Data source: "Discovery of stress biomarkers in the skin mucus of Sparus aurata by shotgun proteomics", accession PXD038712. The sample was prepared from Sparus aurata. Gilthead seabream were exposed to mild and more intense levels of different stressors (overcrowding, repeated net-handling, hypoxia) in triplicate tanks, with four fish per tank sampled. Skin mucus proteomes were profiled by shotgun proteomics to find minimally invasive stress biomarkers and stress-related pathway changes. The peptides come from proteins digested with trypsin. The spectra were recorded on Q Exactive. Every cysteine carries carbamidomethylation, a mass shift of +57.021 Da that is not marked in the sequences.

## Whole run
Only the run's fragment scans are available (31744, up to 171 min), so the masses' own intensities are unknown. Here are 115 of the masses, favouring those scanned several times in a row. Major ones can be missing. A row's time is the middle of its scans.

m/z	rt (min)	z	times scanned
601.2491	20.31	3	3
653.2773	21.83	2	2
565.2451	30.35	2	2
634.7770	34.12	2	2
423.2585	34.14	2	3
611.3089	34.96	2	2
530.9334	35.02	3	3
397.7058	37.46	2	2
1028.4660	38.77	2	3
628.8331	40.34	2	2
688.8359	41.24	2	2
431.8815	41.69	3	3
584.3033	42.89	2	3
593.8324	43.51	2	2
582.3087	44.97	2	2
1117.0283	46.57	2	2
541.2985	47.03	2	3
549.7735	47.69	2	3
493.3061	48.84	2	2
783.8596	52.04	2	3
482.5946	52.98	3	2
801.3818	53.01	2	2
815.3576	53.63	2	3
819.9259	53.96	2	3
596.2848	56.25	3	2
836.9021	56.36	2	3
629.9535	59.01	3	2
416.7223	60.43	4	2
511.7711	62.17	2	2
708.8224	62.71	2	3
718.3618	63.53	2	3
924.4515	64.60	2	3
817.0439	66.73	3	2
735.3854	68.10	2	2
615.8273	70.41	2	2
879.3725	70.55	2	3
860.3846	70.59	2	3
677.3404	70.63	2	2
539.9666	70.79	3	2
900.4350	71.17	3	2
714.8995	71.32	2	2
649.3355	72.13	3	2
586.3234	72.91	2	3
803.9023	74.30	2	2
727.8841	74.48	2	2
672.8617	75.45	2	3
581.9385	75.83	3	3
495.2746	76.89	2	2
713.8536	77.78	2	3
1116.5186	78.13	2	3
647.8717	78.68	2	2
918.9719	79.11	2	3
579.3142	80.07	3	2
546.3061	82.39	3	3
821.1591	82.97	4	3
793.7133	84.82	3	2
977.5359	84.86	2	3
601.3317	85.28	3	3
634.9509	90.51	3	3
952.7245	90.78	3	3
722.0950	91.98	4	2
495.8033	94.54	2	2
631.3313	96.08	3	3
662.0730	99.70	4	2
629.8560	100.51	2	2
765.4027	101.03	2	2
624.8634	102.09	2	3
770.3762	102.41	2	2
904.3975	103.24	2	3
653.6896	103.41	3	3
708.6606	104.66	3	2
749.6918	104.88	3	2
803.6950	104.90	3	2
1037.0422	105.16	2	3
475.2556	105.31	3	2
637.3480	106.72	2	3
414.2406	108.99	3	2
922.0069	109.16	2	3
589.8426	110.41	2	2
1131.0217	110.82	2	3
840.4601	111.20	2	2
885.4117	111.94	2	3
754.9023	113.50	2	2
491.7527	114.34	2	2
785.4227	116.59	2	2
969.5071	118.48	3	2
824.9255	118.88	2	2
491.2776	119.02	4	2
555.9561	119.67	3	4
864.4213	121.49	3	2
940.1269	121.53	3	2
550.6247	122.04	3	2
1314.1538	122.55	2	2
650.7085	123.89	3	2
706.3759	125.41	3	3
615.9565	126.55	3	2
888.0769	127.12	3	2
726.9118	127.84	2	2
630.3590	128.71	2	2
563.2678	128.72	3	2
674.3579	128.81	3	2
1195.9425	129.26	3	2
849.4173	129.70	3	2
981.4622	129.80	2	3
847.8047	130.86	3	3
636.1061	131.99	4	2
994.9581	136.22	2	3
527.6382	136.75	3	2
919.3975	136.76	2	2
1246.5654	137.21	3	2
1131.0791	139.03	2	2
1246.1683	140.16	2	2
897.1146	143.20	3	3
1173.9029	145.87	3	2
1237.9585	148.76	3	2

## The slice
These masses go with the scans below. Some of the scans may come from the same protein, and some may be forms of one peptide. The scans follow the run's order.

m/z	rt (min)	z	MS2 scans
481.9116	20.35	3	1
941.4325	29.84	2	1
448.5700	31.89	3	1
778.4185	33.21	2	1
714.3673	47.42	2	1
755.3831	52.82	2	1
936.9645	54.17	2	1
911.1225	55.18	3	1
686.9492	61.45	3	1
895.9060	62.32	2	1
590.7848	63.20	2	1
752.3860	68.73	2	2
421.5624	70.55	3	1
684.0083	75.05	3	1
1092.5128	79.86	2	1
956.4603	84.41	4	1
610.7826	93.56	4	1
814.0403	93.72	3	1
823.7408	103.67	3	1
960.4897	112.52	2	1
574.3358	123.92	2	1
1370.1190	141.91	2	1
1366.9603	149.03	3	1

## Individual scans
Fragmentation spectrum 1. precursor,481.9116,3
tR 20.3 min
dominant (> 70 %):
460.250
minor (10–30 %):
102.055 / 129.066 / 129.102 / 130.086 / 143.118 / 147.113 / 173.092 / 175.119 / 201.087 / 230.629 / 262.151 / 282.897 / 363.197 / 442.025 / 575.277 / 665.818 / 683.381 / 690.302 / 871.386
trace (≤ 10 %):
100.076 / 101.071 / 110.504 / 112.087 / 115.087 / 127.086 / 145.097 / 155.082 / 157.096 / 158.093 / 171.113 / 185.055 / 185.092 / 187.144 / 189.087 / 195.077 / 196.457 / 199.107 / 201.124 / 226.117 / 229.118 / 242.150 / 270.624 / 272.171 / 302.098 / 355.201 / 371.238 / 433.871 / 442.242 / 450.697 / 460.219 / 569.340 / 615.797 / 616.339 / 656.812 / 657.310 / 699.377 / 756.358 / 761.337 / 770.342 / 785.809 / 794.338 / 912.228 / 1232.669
Peak labels: 175.119 -> y1 | 262.151 -> y2 | 363.197 -> y3 | 460.250 -> y4 | 230.629 -> y4++ | 575.277 -> y5 | 690.302 -> y6 | 761.337 -> y7 | 665.818 -> y12++ | 371.238 -> b3 | 569.340 -> b5 | 683.381 -> b6 | 158.093 -> y1-NH3 | 442.242 -> y4-H2O | 656.812 -> y12-H2O++ | 657.310 -> y12-NH3++ | 187.144 -> a2 | 171.113 -> internal-PT-CO | 189.087 -> internal-TS | 199.107 -> internal-PT | 302.098 -> internal-ADD | 112.087 -> R-NH3 immonium
Candidate peptides:
- ITRPTNADDPTSR | secure, 99%

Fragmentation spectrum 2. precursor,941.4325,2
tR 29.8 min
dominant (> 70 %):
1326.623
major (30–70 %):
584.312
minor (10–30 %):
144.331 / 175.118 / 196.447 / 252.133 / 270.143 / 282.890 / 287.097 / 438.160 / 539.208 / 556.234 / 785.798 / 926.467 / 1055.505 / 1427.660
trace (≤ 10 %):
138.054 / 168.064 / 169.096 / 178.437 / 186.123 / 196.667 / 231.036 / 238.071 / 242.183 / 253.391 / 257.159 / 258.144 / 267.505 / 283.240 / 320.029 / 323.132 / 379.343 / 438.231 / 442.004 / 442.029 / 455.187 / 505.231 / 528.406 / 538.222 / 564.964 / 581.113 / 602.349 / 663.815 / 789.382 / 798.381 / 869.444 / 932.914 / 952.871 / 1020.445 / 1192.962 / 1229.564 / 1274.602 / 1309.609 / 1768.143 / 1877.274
Peak labels: 175.118 -> y1 | 584.312 -> y5 | 869.444 -> y8 | 926.467 -> y9 | 1055.505 -> y10 | 1229.564 -> y12 | 1326.623 -> y13 | 663.815 -> y13++ | 1427.660 -> y14 | 798.381 -> y16++ | 287.097 -> b3 | 455.187 -> b5 | 556.234 -> b6 | 789.382 -> y16-H2O++ | 438.160 -> b5-NH3 | 538.222 -> b6-H2O | 539.208 -> b6-NH3 | 932.914 -> prec-NH3++ | 169.096 -> internal-PA | 252.133 -> internal-PAT-H2O | 270.143 -> internal-PAT
Candidate peptides:
- DGNPATPSSEGPTSPPSQR | secure, 99%

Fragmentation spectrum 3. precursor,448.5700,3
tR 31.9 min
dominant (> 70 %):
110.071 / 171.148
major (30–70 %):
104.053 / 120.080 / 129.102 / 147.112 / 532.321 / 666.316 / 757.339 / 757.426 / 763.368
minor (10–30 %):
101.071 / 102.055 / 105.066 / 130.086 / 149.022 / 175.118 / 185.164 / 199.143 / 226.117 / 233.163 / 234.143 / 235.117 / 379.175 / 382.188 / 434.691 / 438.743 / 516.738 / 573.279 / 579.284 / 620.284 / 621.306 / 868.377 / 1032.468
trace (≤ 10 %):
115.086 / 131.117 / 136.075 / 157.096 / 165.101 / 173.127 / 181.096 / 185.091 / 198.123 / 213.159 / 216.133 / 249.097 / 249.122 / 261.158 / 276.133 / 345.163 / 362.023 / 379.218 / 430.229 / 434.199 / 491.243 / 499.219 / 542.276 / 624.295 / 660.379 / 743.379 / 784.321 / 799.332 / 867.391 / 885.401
Peak labels: 147.112 -> y1 | 234.143 -> y2 | 491.243 -> y4 | 620.284 -> y5 | 757.339 -> y6 | 379.175 -> y6++ | 885.401 -> y7 | 1032.468 -> y8 | 516.738 -> y8++ | 573.279 -> y9++ | 199.143 -> b2 | 129.102 -> y1-H2O | 130.086 -> y1-NH3 | 216.133 -> y2-H2O | 867.391 -> y7-H2O | 868.377 -> y7-NH3 | 434.199 -> y7-H2O++ | 434.691 -> y7-NH3++ | 171.148 -> a2 | 185.164 -> internal-VI-CO | 213.159 -> internal-VI | 233.163 -> internal-IF-CO | 261.158 -> internal-IF | 276.133 -> internal-FQ | 101.071 -> Q immonium | 102.055 -> E immonium | 110.071 -> H immonium | 120.080 -> F immonium
Candidate peptides:
- VVIFQHEQESK | secure, 99%

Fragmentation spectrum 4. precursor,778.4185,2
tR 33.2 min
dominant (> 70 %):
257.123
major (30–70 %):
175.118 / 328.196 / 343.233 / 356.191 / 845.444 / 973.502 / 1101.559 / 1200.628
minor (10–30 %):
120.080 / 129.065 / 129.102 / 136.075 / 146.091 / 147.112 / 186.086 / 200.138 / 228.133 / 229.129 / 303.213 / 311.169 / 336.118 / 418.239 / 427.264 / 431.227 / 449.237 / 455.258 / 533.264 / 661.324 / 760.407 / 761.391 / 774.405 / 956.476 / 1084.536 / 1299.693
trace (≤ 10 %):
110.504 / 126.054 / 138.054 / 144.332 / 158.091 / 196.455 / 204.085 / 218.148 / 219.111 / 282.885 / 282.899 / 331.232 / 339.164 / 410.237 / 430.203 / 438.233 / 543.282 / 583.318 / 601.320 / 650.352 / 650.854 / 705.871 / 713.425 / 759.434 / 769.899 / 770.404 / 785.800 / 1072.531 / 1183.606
Peak labels: 147.112 -> y1 | 303.213 -> y2 | 418.239 -> y3 | 533.264 -> y4 | 661.324 -> y5 | 774.405 -> y6 | 845.444 -> y7 | 973.502 -> y8 | 1101.559 -> y9 | 1200.628 -> y10 | 1299.693 -> y11 | 650.352 -> y11++ | 129.065 -> b2 | 257.123 -> b3 | 356.191 -> b4 | 455.258 -> b5 | 583.318 -> b6 | 129.102 -> y1-H2O | 956.476 -> y8-NH3 | 1084.536 -> y9-NH3 | 1183.606 -> y10-NH3 | 705.871 -> y12-NH3++ | 339.164 -> b4-NH3 | 438.233 -> b5-NH3 | 229.129 -> a3 | 328.196 -> a4 | 427.264 -> a5 | 769.899 -> prec-NH3++ | 158.091 -> internal-GQ-CO | 186.086 -> internal-GQ | 200.138 -> internal-QV-CO | 228.133 -> internal-QV | 650.854 -> y11++ isotope | 770.404 -> prec-NH3++ isotope
Candidate peptides:
- AGQVVQQALQDDRK | probable, 90%

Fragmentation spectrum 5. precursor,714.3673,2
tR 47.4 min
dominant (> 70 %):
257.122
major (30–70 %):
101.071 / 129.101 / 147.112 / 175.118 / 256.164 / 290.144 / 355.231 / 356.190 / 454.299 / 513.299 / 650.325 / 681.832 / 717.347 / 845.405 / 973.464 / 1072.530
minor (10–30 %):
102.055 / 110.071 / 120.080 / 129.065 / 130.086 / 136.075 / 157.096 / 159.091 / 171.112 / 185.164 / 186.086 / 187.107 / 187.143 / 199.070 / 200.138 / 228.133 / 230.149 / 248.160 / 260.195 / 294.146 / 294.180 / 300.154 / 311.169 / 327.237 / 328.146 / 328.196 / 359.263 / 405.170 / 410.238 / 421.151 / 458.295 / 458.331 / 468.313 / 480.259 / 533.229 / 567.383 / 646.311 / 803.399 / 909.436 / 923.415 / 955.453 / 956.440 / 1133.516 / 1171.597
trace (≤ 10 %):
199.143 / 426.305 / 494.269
Against scan 4, the neutral mass is about 128.10 Da lighter. The peaks in common include scan 4's b2, b3 and b4. Shifted by that mass: that scan's y3 to 290.144 (y2 here), y4 to 405.170 (y3 here), y5 to 533.229 (y4 here), y6 to 646.311 (y5 here), y7 to 717.347 (y6 here).
Peak labels: 175.118 -> y1 | 290.144 -> y2 | 405.170 -> y3 | 533.229 -> y4 | 646.311 -> y5 | 717.347 -> y6 | 845.405 -> y7 | 973.464 -> y8 | 1072.530 -> y9 | 1171.597 -> y10 | 129.065 -> b2 | 257.122 -> b3 | 356.190 -> b4 | 955.453 -> y8-H2O | 956.440 -> y8-NH3 | 101.071 -> a2 | 328.196 -> a4 | 186.086 -> internal-GQ | 199.143 -> internal-VV | 200.138 -> internal-QV-CO | 228.133 -> internal-QV
Candidate peptides:
- AGQVVQQALQDDR | secure, 99%

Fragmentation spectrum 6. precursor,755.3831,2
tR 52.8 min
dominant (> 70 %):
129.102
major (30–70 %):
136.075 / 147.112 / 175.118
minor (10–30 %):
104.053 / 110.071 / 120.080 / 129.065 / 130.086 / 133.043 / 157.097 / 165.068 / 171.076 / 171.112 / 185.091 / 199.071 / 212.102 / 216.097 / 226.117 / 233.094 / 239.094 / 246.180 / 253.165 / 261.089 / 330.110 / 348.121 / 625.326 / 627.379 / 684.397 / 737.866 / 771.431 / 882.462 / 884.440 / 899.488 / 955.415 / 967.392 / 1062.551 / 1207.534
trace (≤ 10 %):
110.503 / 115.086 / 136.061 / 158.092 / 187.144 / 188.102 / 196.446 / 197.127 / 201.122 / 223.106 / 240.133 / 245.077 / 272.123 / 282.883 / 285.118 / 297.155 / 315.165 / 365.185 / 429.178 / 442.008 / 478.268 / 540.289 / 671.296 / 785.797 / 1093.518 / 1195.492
Peak labels: 147.112 -> y1 | 246.180 -> y2 | 627.379 -> y6 | 684.397 -> y7 | 771.431 -> y8 | 899.488 -> y9 | 1062.551 -> y10 | 261.089 -> b2 | 348.121 -> b3 | 129.102 -> y1-H2O | 130.086 -> y1-NH3 | 882.462 -> y9-NH3 | 330.110 -> b3-H2O | 429.178 -> b4-H2O | 233.094 -> a2 | 104.053 -> M immonium | 136.075 -> Y immonium
Candidate peptides:
- MESVYQSGPQGVVK as its M+1 isotope | probable, 90%

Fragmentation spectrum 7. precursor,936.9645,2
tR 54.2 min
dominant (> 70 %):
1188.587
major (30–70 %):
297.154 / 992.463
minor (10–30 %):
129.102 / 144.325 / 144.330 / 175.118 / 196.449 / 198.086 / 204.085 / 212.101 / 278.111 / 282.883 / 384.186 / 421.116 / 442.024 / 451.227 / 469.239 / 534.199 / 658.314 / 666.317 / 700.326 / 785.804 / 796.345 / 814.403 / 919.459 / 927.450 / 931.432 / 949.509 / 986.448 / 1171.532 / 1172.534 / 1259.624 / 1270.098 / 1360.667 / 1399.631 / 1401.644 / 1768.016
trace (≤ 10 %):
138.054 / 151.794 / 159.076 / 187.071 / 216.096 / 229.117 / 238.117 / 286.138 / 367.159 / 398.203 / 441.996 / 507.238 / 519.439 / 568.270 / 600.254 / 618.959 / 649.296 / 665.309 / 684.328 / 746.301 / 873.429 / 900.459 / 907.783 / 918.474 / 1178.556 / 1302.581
Peak labels: 507.238 -> y5 | 665.309 -> y7 | 796.345 -> y8 | 992.463 -> y10 | 1188.587 -> y12 | 1259.624 -> y13 | 1360.667 -> y14 | 216.096 -> b2 | 384.186 -> b4 | 684.328 -> b7 | 129.102 -> y1-H2O | 198.086 -> b2-H2O | 367.159 -> b4-NH3 | 666.317 -> b7-H2O | 927.450 -> prec-H2O++ | 297.154 -> internal-PAQ | 398.203 -> internal-PAQT | 469.239 -> internal-PAQTA
Candidate peptides:
- QSPAQTAPVPVMSASGSEK as its M+1 isotope | secure, 99%

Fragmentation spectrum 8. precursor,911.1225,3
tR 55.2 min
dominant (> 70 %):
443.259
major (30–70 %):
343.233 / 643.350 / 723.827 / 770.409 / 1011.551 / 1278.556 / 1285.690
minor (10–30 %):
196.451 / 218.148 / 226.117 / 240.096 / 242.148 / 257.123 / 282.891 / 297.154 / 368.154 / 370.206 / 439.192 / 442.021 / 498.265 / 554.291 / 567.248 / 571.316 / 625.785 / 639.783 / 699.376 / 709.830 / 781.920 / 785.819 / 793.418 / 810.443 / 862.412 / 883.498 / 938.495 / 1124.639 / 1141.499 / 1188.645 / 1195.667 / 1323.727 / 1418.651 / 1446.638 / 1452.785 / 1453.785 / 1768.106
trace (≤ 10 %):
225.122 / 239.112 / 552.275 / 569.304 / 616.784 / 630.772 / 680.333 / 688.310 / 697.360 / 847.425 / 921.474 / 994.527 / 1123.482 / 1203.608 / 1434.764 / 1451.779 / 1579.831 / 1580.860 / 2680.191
Peak labels: 343.233 -> y3 | 1188.645 -> y12 | 1285.690 -> y13 | 643.350 -> y13++ | 1453.785 -> y15 | 1141.499 -> b10 | 1278.556 -> b11 | 639.783 -> b11++ | 688.310 -> b12++ | 1446.638 -> b13 | 723.827 -> b13++ | 1123.482 -> b10-H2O | 630.772 -> b11-H2O++ | 1418.651 -> a13
Candidate peptides:
- NSNQDRPMPTHPAPPSTSATSTLPVK | uncertain, 60%

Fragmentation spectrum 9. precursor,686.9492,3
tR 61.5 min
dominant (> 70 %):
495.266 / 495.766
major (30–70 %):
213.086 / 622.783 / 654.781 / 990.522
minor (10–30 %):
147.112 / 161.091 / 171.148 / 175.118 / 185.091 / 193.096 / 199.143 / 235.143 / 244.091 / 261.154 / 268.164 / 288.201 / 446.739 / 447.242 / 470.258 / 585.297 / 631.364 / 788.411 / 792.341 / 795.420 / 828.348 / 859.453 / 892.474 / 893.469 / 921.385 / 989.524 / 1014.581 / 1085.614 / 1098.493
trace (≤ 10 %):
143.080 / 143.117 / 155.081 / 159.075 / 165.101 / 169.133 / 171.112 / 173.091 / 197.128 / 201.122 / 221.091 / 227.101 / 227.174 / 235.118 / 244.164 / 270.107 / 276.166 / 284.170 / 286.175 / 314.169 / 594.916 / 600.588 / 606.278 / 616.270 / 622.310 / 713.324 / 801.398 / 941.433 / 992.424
Peak labels: 175.118 -> y1 | 606.278 -> y4 | 792.341 -> y6 | 921.385 -> y7 | 992.424 -> y8 | 161.091 -> a2
Candidate peptides:
- STPDSTYEDAAEGEMYHR | probable, 90%

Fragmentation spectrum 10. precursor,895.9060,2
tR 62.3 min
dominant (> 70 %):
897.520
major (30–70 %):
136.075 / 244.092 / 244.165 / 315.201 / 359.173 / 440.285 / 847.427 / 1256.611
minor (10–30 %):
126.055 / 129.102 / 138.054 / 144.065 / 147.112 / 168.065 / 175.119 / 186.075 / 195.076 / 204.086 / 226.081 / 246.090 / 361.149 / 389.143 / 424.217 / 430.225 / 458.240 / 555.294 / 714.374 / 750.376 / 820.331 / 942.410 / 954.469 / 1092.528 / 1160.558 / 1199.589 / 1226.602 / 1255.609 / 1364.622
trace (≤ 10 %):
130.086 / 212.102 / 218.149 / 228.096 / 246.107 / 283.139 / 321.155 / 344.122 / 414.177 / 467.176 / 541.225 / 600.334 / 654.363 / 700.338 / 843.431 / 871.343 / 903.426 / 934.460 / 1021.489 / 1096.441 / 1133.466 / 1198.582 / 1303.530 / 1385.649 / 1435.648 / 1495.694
Peak labels: 147.112 -> y1 | 218.149 -> y2 | 315.201 -> y3 | 430.225 -> y4 | 600.334 -> y6 | 714.374 -> y7 | 1198.582 -> y11 | 1255.609 -> y12 | 244.092 -> b2 | 129.102 -> y1-H2O | 130.086 -> y1-NH3 | 226.081 -> b2-H2O | 389.143 -> b3-H2O | 414.177 -> internal-GPMQ | 136.075 -> Y immonium
Candidate peptides:
- ENYEGPMQQNGLDPAK | secure, 99%

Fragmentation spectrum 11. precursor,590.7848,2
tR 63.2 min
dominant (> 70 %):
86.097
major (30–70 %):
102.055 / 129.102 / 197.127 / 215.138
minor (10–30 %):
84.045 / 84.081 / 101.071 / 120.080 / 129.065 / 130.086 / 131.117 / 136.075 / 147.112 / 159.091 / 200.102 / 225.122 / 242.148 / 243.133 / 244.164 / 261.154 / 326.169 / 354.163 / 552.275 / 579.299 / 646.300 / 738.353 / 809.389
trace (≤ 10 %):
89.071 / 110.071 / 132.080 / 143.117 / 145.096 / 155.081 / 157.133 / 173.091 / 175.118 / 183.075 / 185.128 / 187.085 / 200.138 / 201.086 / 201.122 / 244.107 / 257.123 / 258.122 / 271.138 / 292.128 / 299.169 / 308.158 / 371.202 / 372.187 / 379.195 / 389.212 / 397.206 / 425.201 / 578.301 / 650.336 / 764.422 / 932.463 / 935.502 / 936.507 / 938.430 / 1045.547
Peak labels: 147.112 -> y1 | 261.154 -> y2 | 389.212 -> y3 | 552.275 -> y4 | 738.353 -> y5 | 809.389 -> y6 | 938.430 -> y7 | 243.133 -> b2 | 129.102 -> y1-H2O | 130.086 -> y1-NH3 | 371.202 -> y3-H2O | 372.187 -> y3-NH3 | 225.122 -> b2-H2O | 354.163 -> b3-H2O | 425.201 -> b4-H2O | 102.055 -> a1 | 215.138 -> a2 | 173.091 -> internal-EA-CO | 183.075 -> internal-EA-H2O | 201.086 -> internal-EA | 258.122 -> internal-AW | 292.128 -> internal-YQ | 84.045 -> E-H2O immonium | 84.081 -> K-NH3 immonium | 86.097 -> L/I immonium | 101.071 -> Q immonium | 136.075 -> Y immonium | 159.091 -> W immonium
Candidate peptides:
- ELEAWYQNK | secure, 99%

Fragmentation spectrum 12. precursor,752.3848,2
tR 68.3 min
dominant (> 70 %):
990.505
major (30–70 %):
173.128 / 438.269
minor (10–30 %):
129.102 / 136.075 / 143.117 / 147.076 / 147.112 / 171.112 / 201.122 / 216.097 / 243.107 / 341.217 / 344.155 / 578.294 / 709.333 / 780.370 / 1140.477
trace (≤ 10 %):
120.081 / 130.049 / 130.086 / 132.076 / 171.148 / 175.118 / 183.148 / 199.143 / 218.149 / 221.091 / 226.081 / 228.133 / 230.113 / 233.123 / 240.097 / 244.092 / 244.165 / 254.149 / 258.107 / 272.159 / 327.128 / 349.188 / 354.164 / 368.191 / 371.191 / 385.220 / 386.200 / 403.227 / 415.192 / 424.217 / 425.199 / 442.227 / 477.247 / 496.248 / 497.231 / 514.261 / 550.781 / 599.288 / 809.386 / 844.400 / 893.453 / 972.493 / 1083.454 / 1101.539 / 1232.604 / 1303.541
Peak labels: 147.112 -> y1 | 477.247 -> y4 | 578.294 -> y5 | 709.333 -> y6 | 780.370 -> y7 | 893.453 -> y8 | 990.505 -> y9 | 1232.604 -> y11 | 171.112 -> b2 | 272.159 -> b3 | 386.200 -> b4 | 514.261 -> b5 | 129.102 -> y1-H2O | 130.086 -> y1-NH3 | 972.493 -> y9-H2O | 1101.539 -> y10-NH3 | 550.781 -> y10-H2O++ | 254.149 -> b3-H2O | 368.191 -> b4-H2O | 496.248 -> b5-H2O | 497.231 -> b5-NH3 | 143.117 -> a2 | 244.165 -> a3 | 216.097 -> internal-TN | 243.107 -> internal-NQ | 344.155 -> internal-TNQ | 415.192 -> internal-ATNQ
Candidate peptides:
- VATNQPLAMTCGLK | secure, 99%

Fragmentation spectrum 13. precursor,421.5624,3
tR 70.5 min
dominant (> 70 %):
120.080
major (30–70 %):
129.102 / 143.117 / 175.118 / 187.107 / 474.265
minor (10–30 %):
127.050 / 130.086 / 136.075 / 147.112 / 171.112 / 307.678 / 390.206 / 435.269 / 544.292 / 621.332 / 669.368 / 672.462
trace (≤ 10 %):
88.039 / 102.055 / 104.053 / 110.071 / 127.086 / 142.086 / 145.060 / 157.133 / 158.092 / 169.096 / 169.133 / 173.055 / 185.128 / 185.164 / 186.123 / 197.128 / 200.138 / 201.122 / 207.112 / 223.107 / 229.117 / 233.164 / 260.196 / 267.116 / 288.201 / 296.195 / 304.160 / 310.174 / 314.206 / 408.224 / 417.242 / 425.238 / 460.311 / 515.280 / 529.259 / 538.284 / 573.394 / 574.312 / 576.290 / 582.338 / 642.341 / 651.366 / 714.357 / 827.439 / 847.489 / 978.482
Peak labels: 175.118 -> y1 | 304.160 -> y2 | 417.242 -> y3 | 474.265 -> y4 | 621.332 -> y5 | 978.482 -> y8 | 529.259 -> b5 | 642.341 -> b6 | 158.092 -> y1-NH3 | 129.102 -> a2 | 88.039 -> D immonium | 102.055 -> E immonium | 120.080 -> F immonium
Candidate peptides:
- VGKDELFGLER | secure, 99%

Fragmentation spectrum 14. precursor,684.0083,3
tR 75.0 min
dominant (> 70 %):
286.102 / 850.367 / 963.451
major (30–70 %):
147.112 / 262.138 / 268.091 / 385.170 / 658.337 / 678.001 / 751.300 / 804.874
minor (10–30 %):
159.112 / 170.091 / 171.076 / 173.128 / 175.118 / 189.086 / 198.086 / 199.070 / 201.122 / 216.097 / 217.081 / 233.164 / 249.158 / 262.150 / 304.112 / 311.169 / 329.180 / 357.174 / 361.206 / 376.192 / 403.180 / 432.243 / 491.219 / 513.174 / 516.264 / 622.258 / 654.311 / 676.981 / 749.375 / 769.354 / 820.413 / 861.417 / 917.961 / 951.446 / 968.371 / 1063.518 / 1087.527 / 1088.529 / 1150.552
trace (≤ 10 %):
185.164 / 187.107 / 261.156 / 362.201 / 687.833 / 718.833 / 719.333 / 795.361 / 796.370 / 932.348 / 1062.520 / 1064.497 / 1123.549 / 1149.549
Peak labels: 147.112 -> y1 | 262.138 -> y2 | 361.206 -> y3 | 432.243 -> y4 | 658.337 -> y6 | 654.311 -> y12++ | 718.833 -> y13++ | 769.354 -> y14++ | 804.874 -> y15++ | 861.417 -> y16++ | 917.961 -> y17++ | 216.097 -> b2 | 329.180 -> b3 | 198.086 -> b2-H2O | 199.070 -> b2-NH3 | 311.169 -> b3-H2O | 687.833 -> b13-H2O++ | 678.001 -> prec-H2O+++ | 719.333 -> y13++ isotope
Candidate peptides:
- QSIIATEFGSSRDPEAVDK | secure, 99%

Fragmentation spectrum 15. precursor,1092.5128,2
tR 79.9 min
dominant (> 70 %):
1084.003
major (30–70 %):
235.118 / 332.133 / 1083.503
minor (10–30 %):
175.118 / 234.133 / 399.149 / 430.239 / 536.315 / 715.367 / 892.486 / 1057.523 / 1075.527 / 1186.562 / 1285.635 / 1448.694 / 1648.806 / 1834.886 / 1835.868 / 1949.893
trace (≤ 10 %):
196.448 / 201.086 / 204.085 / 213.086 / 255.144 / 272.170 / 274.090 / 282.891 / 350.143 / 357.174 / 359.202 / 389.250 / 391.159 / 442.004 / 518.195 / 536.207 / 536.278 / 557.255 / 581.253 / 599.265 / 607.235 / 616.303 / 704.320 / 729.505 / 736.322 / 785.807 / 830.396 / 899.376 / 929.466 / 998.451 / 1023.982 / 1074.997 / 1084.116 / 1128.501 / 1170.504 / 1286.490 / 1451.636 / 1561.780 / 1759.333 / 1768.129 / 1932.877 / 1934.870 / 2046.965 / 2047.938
Peak labels: 175.118 -> y1 | 272.170 -> y2 | 359.202 -> y3 | 430.239 -> y4 | 616.303 -> y6 | 715.367 -> y7 | 830.396 -> y8 | 929.466 -> y9 | 1057.523 -> y10 | 1186.562 -> y11 | 1285.635 -> y12 | 1448.694 -> y13 | 1561.780 -> y14 | 1648.806 -> y15 | 1834.886 -> y17 | 1949.893 -> y18 | 2046.965 -> y19 | 1023.982 -> y19++ | 235.118 -> b2 | 350.143 -> b3 | 536.207 -> b5 | 736.322 -> b7 | 899.376 -> b8 | 998.451 -> b9 | 255.144 -> y2-NH3 | 1932.877 -> y18-NH3 | 332.133 -> b3-H2O | 518.195 -> b5-H2O | 1451.636 -> b13-H2O | 1083.503 -> prec-H2O++ | 1084.003 -> prec-NH3++ | 201.086 -> internal-EA | 213.086 -> internal-PD | 357.174 -> internal-VEQ | 399.149 -> internal-PDAD | 599.265 -> internal-PDADSL
Candidate peptides:
- HPDADSLYVEQVDVGEASPR | secure, 99%

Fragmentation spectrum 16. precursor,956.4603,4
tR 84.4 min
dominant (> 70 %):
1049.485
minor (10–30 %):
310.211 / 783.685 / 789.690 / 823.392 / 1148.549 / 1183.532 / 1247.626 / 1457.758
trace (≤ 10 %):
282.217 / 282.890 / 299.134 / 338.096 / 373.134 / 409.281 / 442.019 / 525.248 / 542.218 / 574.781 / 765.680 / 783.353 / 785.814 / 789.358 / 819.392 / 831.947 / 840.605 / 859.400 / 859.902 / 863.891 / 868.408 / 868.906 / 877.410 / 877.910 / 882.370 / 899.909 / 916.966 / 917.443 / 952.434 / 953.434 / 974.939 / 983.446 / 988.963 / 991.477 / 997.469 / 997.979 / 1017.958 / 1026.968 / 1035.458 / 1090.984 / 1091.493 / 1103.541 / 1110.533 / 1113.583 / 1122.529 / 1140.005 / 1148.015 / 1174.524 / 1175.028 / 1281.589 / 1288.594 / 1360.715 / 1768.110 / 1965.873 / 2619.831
Peak labels: 823.392 -> y7 | 952.434 -> y8 | 1049.485 -> y9 | 525.248 -> y9++ | 1148.549 -> y10 | 574.781 -> y10++ | 1247.626 -> y11 | 1360.715 -> y12 | 1457.758 -> y13 | 373.134 -> b3 | 1110.533 -> b10 | 877.410 -> b16++ | 1965.873 -> b18 | 983.446 -> b18++ | 1026.968 -> b19++ | 1090.984 -> b20++ | 1148.015 -> b21++ | 765.680 -> b21+++ | 1183.532 -> b22++ | 789.358 -> b22+++ | 1288.594 -> b24++ | 859.400 -> b24+++ | 819.392 -> b8-NH3 | 868.408 -> b16-H2O++ | 868.906 -> b16-NH3++ | 974.939 -> b18-NH3++ | 1017.958 -> b19-H2O++ | 1174.524 -> b22-H2O++ | 1175.028 -> b22-NH3++ | 310.211 -> internal-PIV | 409.281 -> internal-PIVV | 542.218 -> internal-PDSQN | 789.690 -> b22+++ isotope | 877.910 -> b16++ isotope | 953.434 -> y8 isotope | 1091.493 -> b20++ isotope
Candidate peptides:
- ENEPVAPVHHPQTETSPDSQNAPIVVPEPSYSVDR | probable, 90%

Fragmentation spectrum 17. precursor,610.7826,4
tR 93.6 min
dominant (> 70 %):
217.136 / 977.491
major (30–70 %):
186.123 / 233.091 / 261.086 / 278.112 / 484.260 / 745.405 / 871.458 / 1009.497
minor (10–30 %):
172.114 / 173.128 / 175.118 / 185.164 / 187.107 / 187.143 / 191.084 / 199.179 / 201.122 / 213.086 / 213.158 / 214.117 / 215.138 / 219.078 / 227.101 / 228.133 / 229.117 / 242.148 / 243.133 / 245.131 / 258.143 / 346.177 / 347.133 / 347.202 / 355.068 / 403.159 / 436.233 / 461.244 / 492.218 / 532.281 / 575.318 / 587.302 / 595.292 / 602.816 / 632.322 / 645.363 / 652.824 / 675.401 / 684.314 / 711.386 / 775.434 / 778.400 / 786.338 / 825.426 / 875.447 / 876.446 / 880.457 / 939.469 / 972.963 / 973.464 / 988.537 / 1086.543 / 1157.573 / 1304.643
Peak labels: 175.118 -> y1 | 347.202 -> y3 | 484.260 -> y4 | 711.386 -> y6 | 825.426 -> y7 | 939.469 -> y8 | 1086.543 -> y9 | 1157.573 -> y10 | 1304.643 -> y11 | 652.824 -> y11++ | 972.963 -> y17++ | 278.112 -> b2 | 595.292 -> y5-NH3 | 261.086 -> b2-NH3 | 347.133 -> b3-H2O | 973.464 -> y17++ isotope
Candidate peptides:
- YNSMSDSTHLFAFNNVQHATR | secure, 99%

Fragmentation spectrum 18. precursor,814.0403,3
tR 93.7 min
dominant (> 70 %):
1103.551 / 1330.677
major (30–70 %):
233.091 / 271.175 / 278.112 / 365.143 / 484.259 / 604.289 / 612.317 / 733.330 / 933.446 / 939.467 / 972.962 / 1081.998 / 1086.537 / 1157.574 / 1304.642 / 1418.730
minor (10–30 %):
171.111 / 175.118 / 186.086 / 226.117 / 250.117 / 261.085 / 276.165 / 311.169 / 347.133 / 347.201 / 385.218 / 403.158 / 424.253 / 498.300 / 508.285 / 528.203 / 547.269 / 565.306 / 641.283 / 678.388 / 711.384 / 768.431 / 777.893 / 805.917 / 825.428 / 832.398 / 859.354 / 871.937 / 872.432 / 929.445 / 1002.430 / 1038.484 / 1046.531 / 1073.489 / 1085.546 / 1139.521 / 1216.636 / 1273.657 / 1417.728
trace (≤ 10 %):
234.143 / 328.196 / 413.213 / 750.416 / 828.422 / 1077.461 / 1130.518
The same neutral mass as scan 17, in a different charge state and at about the same time. The peaks in common include scan 17's y4, y6, y7, y8, y9, y10, y11 and y17++.
Peak labels: 175.118 -> y1 | 276.165 -> y2 | 347.201 -> y3 | 484.259 -> y4 | 612.317 -> y5 | 711.384 -> y6 | 825.428 -> y7 | 413.213 -> y7++ | 939.467 -> y8 | 1086.537 -> y9 | 1157.574 -> y10 | 1304.642 -> y11 | 1417.728 -> y12 | 777.893 -> y13++ | 828.422 -> y14++ | 871.937 -> y15++ | 929.445 -> y16++ | 972.962 -> y17++ | 1038.484 -> y18++ | 1081.998 -> y19++ | 278.112 -> b2 | 365.143 -> b3 | 1073.489 -> y19-NH3++ | 261.085 -> b2-NH3 | 347.133 -> b3-H2O | 250.117 -> a2 | 872.432 -> y15++ isotope | 1418.730 -> y12 isotope
Candidate peptides:
- YNSMSDSTHLFAFNNVQHATR | secure, 99%

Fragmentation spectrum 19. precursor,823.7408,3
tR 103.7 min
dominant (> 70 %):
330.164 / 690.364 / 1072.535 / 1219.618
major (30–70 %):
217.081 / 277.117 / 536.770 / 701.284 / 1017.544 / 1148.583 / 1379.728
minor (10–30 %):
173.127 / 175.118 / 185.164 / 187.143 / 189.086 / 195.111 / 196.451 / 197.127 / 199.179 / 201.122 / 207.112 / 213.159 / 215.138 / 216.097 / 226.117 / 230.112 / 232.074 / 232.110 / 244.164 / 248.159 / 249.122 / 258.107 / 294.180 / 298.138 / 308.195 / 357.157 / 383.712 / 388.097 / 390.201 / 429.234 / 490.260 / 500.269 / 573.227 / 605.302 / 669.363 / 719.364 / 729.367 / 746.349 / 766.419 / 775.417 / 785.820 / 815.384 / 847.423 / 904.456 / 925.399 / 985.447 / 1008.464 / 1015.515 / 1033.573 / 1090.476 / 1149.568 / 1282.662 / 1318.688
Peak labels: 248.159 -> y2 | 490.260 -> y4 | 719.364 -> y6 | 847.423 -> y7 | 1072.535 -> y9 | 536.770 -> y9++ | 1282.662 -> y11 | 1379.728 -> y12 | 690.364 -> y12++ | 277.117 -> b2 | 390.201 -> b3 | 746.349 -> b7 | 1090.476 -> b10 | 249.122 -> a2 | 216.097 -> internal-GAS | 308.195 -> internal-PPL | 357.157 -> internal-PMGA | 573.227 -> internal-PMGASE
Candidate peptides:
- FELPMGASEQPPLPQQTQNQTK | probable, 90%

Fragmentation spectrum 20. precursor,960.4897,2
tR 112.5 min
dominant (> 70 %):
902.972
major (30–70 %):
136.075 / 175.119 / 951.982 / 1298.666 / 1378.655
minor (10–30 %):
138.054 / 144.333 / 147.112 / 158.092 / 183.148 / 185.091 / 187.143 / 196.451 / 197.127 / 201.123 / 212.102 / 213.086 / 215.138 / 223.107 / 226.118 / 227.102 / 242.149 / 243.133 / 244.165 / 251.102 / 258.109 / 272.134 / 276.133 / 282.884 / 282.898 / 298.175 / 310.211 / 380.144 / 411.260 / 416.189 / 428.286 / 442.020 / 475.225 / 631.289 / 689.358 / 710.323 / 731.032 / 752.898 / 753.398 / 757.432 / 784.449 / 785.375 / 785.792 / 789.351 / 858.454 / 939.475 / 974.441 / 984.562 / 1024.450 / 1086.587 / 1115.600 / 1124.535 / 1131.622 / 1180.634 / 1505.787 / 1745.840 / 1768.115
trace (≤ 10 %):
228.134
Peak labels: 175.119 -> y1 | 757.432 -> y7 | 984.562 -> y9 | 1131.622 -> y10 | 752.898 -> y13++ | 902.972 -> y16++ | 272.134 -> b2 | 416.189 -> b4 | 789.351 -> b7 | 1745.840 -> b16 | 158.092 -> y1-NH3 | 951.982 -> prec-NH3++ | 753.398 -> y13++ isotope
Candidate peptides:
- DRGSPFEFNIGQGQVIR | probable, 90%

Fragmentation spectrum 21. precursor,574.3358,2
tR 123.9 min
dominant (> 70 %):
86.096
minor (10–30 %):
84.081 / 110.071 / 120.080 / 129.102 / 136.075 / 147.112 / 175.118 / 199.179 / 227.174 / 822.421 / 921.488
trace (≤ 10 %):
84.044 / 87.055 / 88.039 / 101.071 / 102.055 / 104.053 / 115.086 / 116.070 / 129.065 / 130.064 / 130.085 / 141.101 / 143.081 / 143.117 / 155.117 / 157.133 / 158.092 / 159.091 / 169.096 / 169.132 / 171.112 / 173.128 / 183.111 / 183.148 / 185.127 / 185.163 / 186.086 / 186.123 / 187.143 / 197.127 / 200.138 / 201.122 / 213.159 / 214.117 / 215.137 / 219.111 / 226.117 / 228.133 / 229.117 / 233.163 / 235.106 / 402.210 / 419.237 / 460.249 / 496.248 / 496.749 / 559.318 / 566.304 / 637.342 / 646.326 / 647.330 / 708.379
Peak labels: 175.118 -> y1 | 419.237 -> y3 | 566.304 -> y4 | 637.342 -> y5 | 708.379 -> y6 | 822.421 -> y7 | 921.488 -> y8 | 227.174 -> b2 | 158.092 -> y1-NH3 | 402.210 -> y3-NH3 | 199.179 -> a2 | 115.086 -> internal-AA-CO | 143.081 -> internal-AA | 185.163 -> internal-LV-CO | 186.086 -> internal-NA | 186.123 -> internal-VN-CO | 213.159 -> internal-LV | 214.117 -> internal-VN | 219.111 -> internal-AF | 86.096 -> L/I immonium | 87.055 -> N immonium | 120.080 -> F immonium
Candidate peptides:
- LLVNAAFPFR | secure, 99%

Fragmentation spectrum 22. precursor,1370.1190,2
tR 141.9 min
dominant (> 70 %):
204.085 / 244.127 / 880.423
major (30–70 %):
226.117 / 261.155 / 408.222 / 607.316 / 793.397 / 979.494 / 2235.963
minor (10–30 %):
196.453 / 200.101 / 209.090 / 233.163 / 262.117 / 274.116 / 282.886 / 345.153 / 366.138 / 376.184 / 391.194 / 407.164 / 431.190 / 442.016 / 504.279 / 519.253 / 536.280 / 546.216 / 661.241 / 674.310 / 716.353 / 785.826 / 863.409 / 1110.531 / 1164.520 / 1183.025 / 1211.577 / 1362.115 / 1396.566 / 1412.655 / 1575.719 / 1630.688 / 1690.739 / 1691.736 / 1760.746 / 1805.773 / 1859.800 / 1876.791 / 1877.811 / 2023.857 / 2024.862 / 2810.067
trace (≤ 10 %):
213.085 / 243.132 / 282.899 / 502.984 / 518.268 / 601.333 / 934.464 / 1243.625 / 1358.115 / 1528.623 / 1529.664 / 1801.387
Peak labels: 408.222 -> y3 | 536.280 -> y4 | 607.316 -> y5 | 793.397 -> y6 | 880.423 -> y7 | 979.494 -> y8 | 1110.531 -> y9 | 1211.577 -> y10 | 1412.655 -> y12 | 1575.719 -> y13 | 1690.739 -> y14 | 1805.773 -> y15 | 1876.791 -> y16 | 2023.857 -> y17 | 2235.963 -> y19 | 261.155 -> b2 | 376.184 -> b3 | 504.279 -> b4 | 601.333 -> b5 | 716.353 -> b6 | 934.464 -> b8 | 1164.520 -> b10 | 1760.746 -> b15 | 1859.800 -> b16 | 244.127 -> y2-NH3 | 391.194 -> y3-NH3 | 518.268 -> y4-H2O | 519.253 -> y4-NH3 | 863.409 -> y7-NH3 | 233.163 -> a2 | 200.101 -> internal-AQ | 213.085 -> internal-PD | 262.117 -> internal-FN | 274.116 -> internal-SW | 345.153 -> internal-SWA | 431.190 -> internal-PDFA | 546.216 -> internal-PDFAD | 661.241 -> internal-PDFADD | 1691.736 -> y14 isotope | 2024.862 -> y17 isotope
Candidate peptides:
- IFDKPDFADDYSNTMVSWAQFNK | secure, 99%

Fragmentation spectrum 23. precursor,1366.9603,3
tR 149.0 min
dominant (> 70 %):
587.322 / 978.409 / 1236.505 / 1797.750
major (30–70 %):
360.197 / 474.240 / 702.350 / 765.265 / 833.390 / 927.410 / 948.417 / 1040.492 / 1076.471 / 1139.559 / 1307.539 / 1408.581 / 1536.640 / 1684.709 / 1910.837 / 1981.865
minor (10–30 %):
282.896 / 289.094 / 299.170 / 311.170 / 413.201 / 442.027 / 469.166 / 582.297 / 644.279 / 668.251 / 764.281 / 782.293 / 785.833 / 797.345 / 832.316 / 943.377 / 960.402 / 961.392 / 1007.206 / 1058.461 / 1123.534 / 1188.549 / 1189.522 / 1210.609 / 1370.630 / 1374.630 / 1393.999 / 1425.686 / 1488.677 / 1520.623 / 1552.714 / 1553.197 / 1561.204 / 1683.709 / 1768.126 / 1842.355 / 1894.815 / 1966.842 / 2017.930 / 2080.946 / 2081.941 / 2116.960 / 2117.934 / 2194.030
Peak labels: none made
Candidate peptides: no peptide assigned

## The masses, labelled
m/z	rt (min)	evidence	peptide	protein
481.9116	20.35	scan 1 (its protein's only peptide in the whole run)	ITRPTNADDPTSR	RRM domain-containing protein (A0A671V025) (rests on one peptide)
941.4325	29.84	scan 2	DGNPATPSSEGPTSPPSQR	MCM4
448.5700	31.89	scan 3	VVIFQHEQESK	a variant or close relative of Serine/threonine-protein phosphatase 2A 55 kDa regulatory subunit B (A0A671XV86)
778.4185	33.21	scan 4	AGQVVQQALQDDRK	IMPA1
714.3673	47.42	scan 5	AGQVVQQALQDDR	IMPA1
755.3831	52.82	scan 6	MESVYQSGPQGVVK as its M+1 isotope	SPEN
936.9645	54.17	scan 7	QSPAQTAPVPVMSASGSEK as its M+1 isotope	SPEN
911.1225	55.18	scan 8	NSNQDRPMPTHPAPPSTSATSTLPVK (uncertain)	aspscr1, if the peptide is right
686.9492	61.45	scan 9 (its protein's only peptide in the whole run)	STPDSTYEDAAEGEMYHR	Grainyhead-like transcription factor 2a (A0A671V5L1) (rests on one peptide)
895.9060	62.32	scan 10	ENYEGPMQQNGLDPAK	stat6
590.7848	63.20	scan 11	ELEAWYQNK	krt98 (or a close relative)
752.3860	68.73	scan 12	VATNQPLAMTCGLK	mroh1
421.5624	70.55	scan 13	VGKDELFGLER	FSCN1
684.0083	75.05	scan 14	QSIIATEFGSSRDPEAVDK	IMPA1
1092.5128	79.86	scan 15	HPDADSLYVEQVDVGEASPR	AIMP1
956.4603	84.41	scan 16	ENEPVAPVHHPQTETSPDSQNAPIVVPEPSYSVDR	SPEN
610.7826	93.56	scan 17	YNSMSDSTHLFAFNNVQHATR	kng1
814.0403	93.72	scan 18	YNSMSDSTHLFAFNNVQHATR	kng1
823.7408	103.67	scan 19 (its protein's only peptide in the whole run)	FELPMGASEQPPLPQQTQNQTK	CPSF4 (rests on one peptide)
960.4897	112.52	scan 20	DRGSPFEFNIGQGQVIR	peptidylprolyl isomerase (A0A671TUY9)
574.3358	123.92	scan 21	LLVNAAFPFR	mroh1
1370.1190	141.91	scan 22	IFDKPDFADDYSNTMVSWAQFNK	stat6
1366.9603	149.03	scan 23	unlabelled	-

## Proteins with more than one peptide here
- Scans 4, 5 and 14: 3 peptides of Inositol-1-monophosphatase (IMPA1, A0A671Z4X4). These scans cover residues 19-32 and 156-174 of its 282 residues.
- Scans 6, 7 and 16: 3 peptides of Msx2-interacting protein (SPEN, A0A671YPP0). These scans cover residues 1577-1611, 1736-1754 and 2663-2676 of its 3260 residues.
- Scans 10 and 22: 2 peptides of Signal transducer and activator of transcription (stat6, A0A671XTV0). These scans cover residues 175-190 and 504-526 of its 759 residues.
- Scans 12 and 21: 2 peptides of Maestro heat-like repeat family member 1 (mroh1, A0A671WT89). These scans cover residues 543-552 and 1200-1213 of its 1636 residues.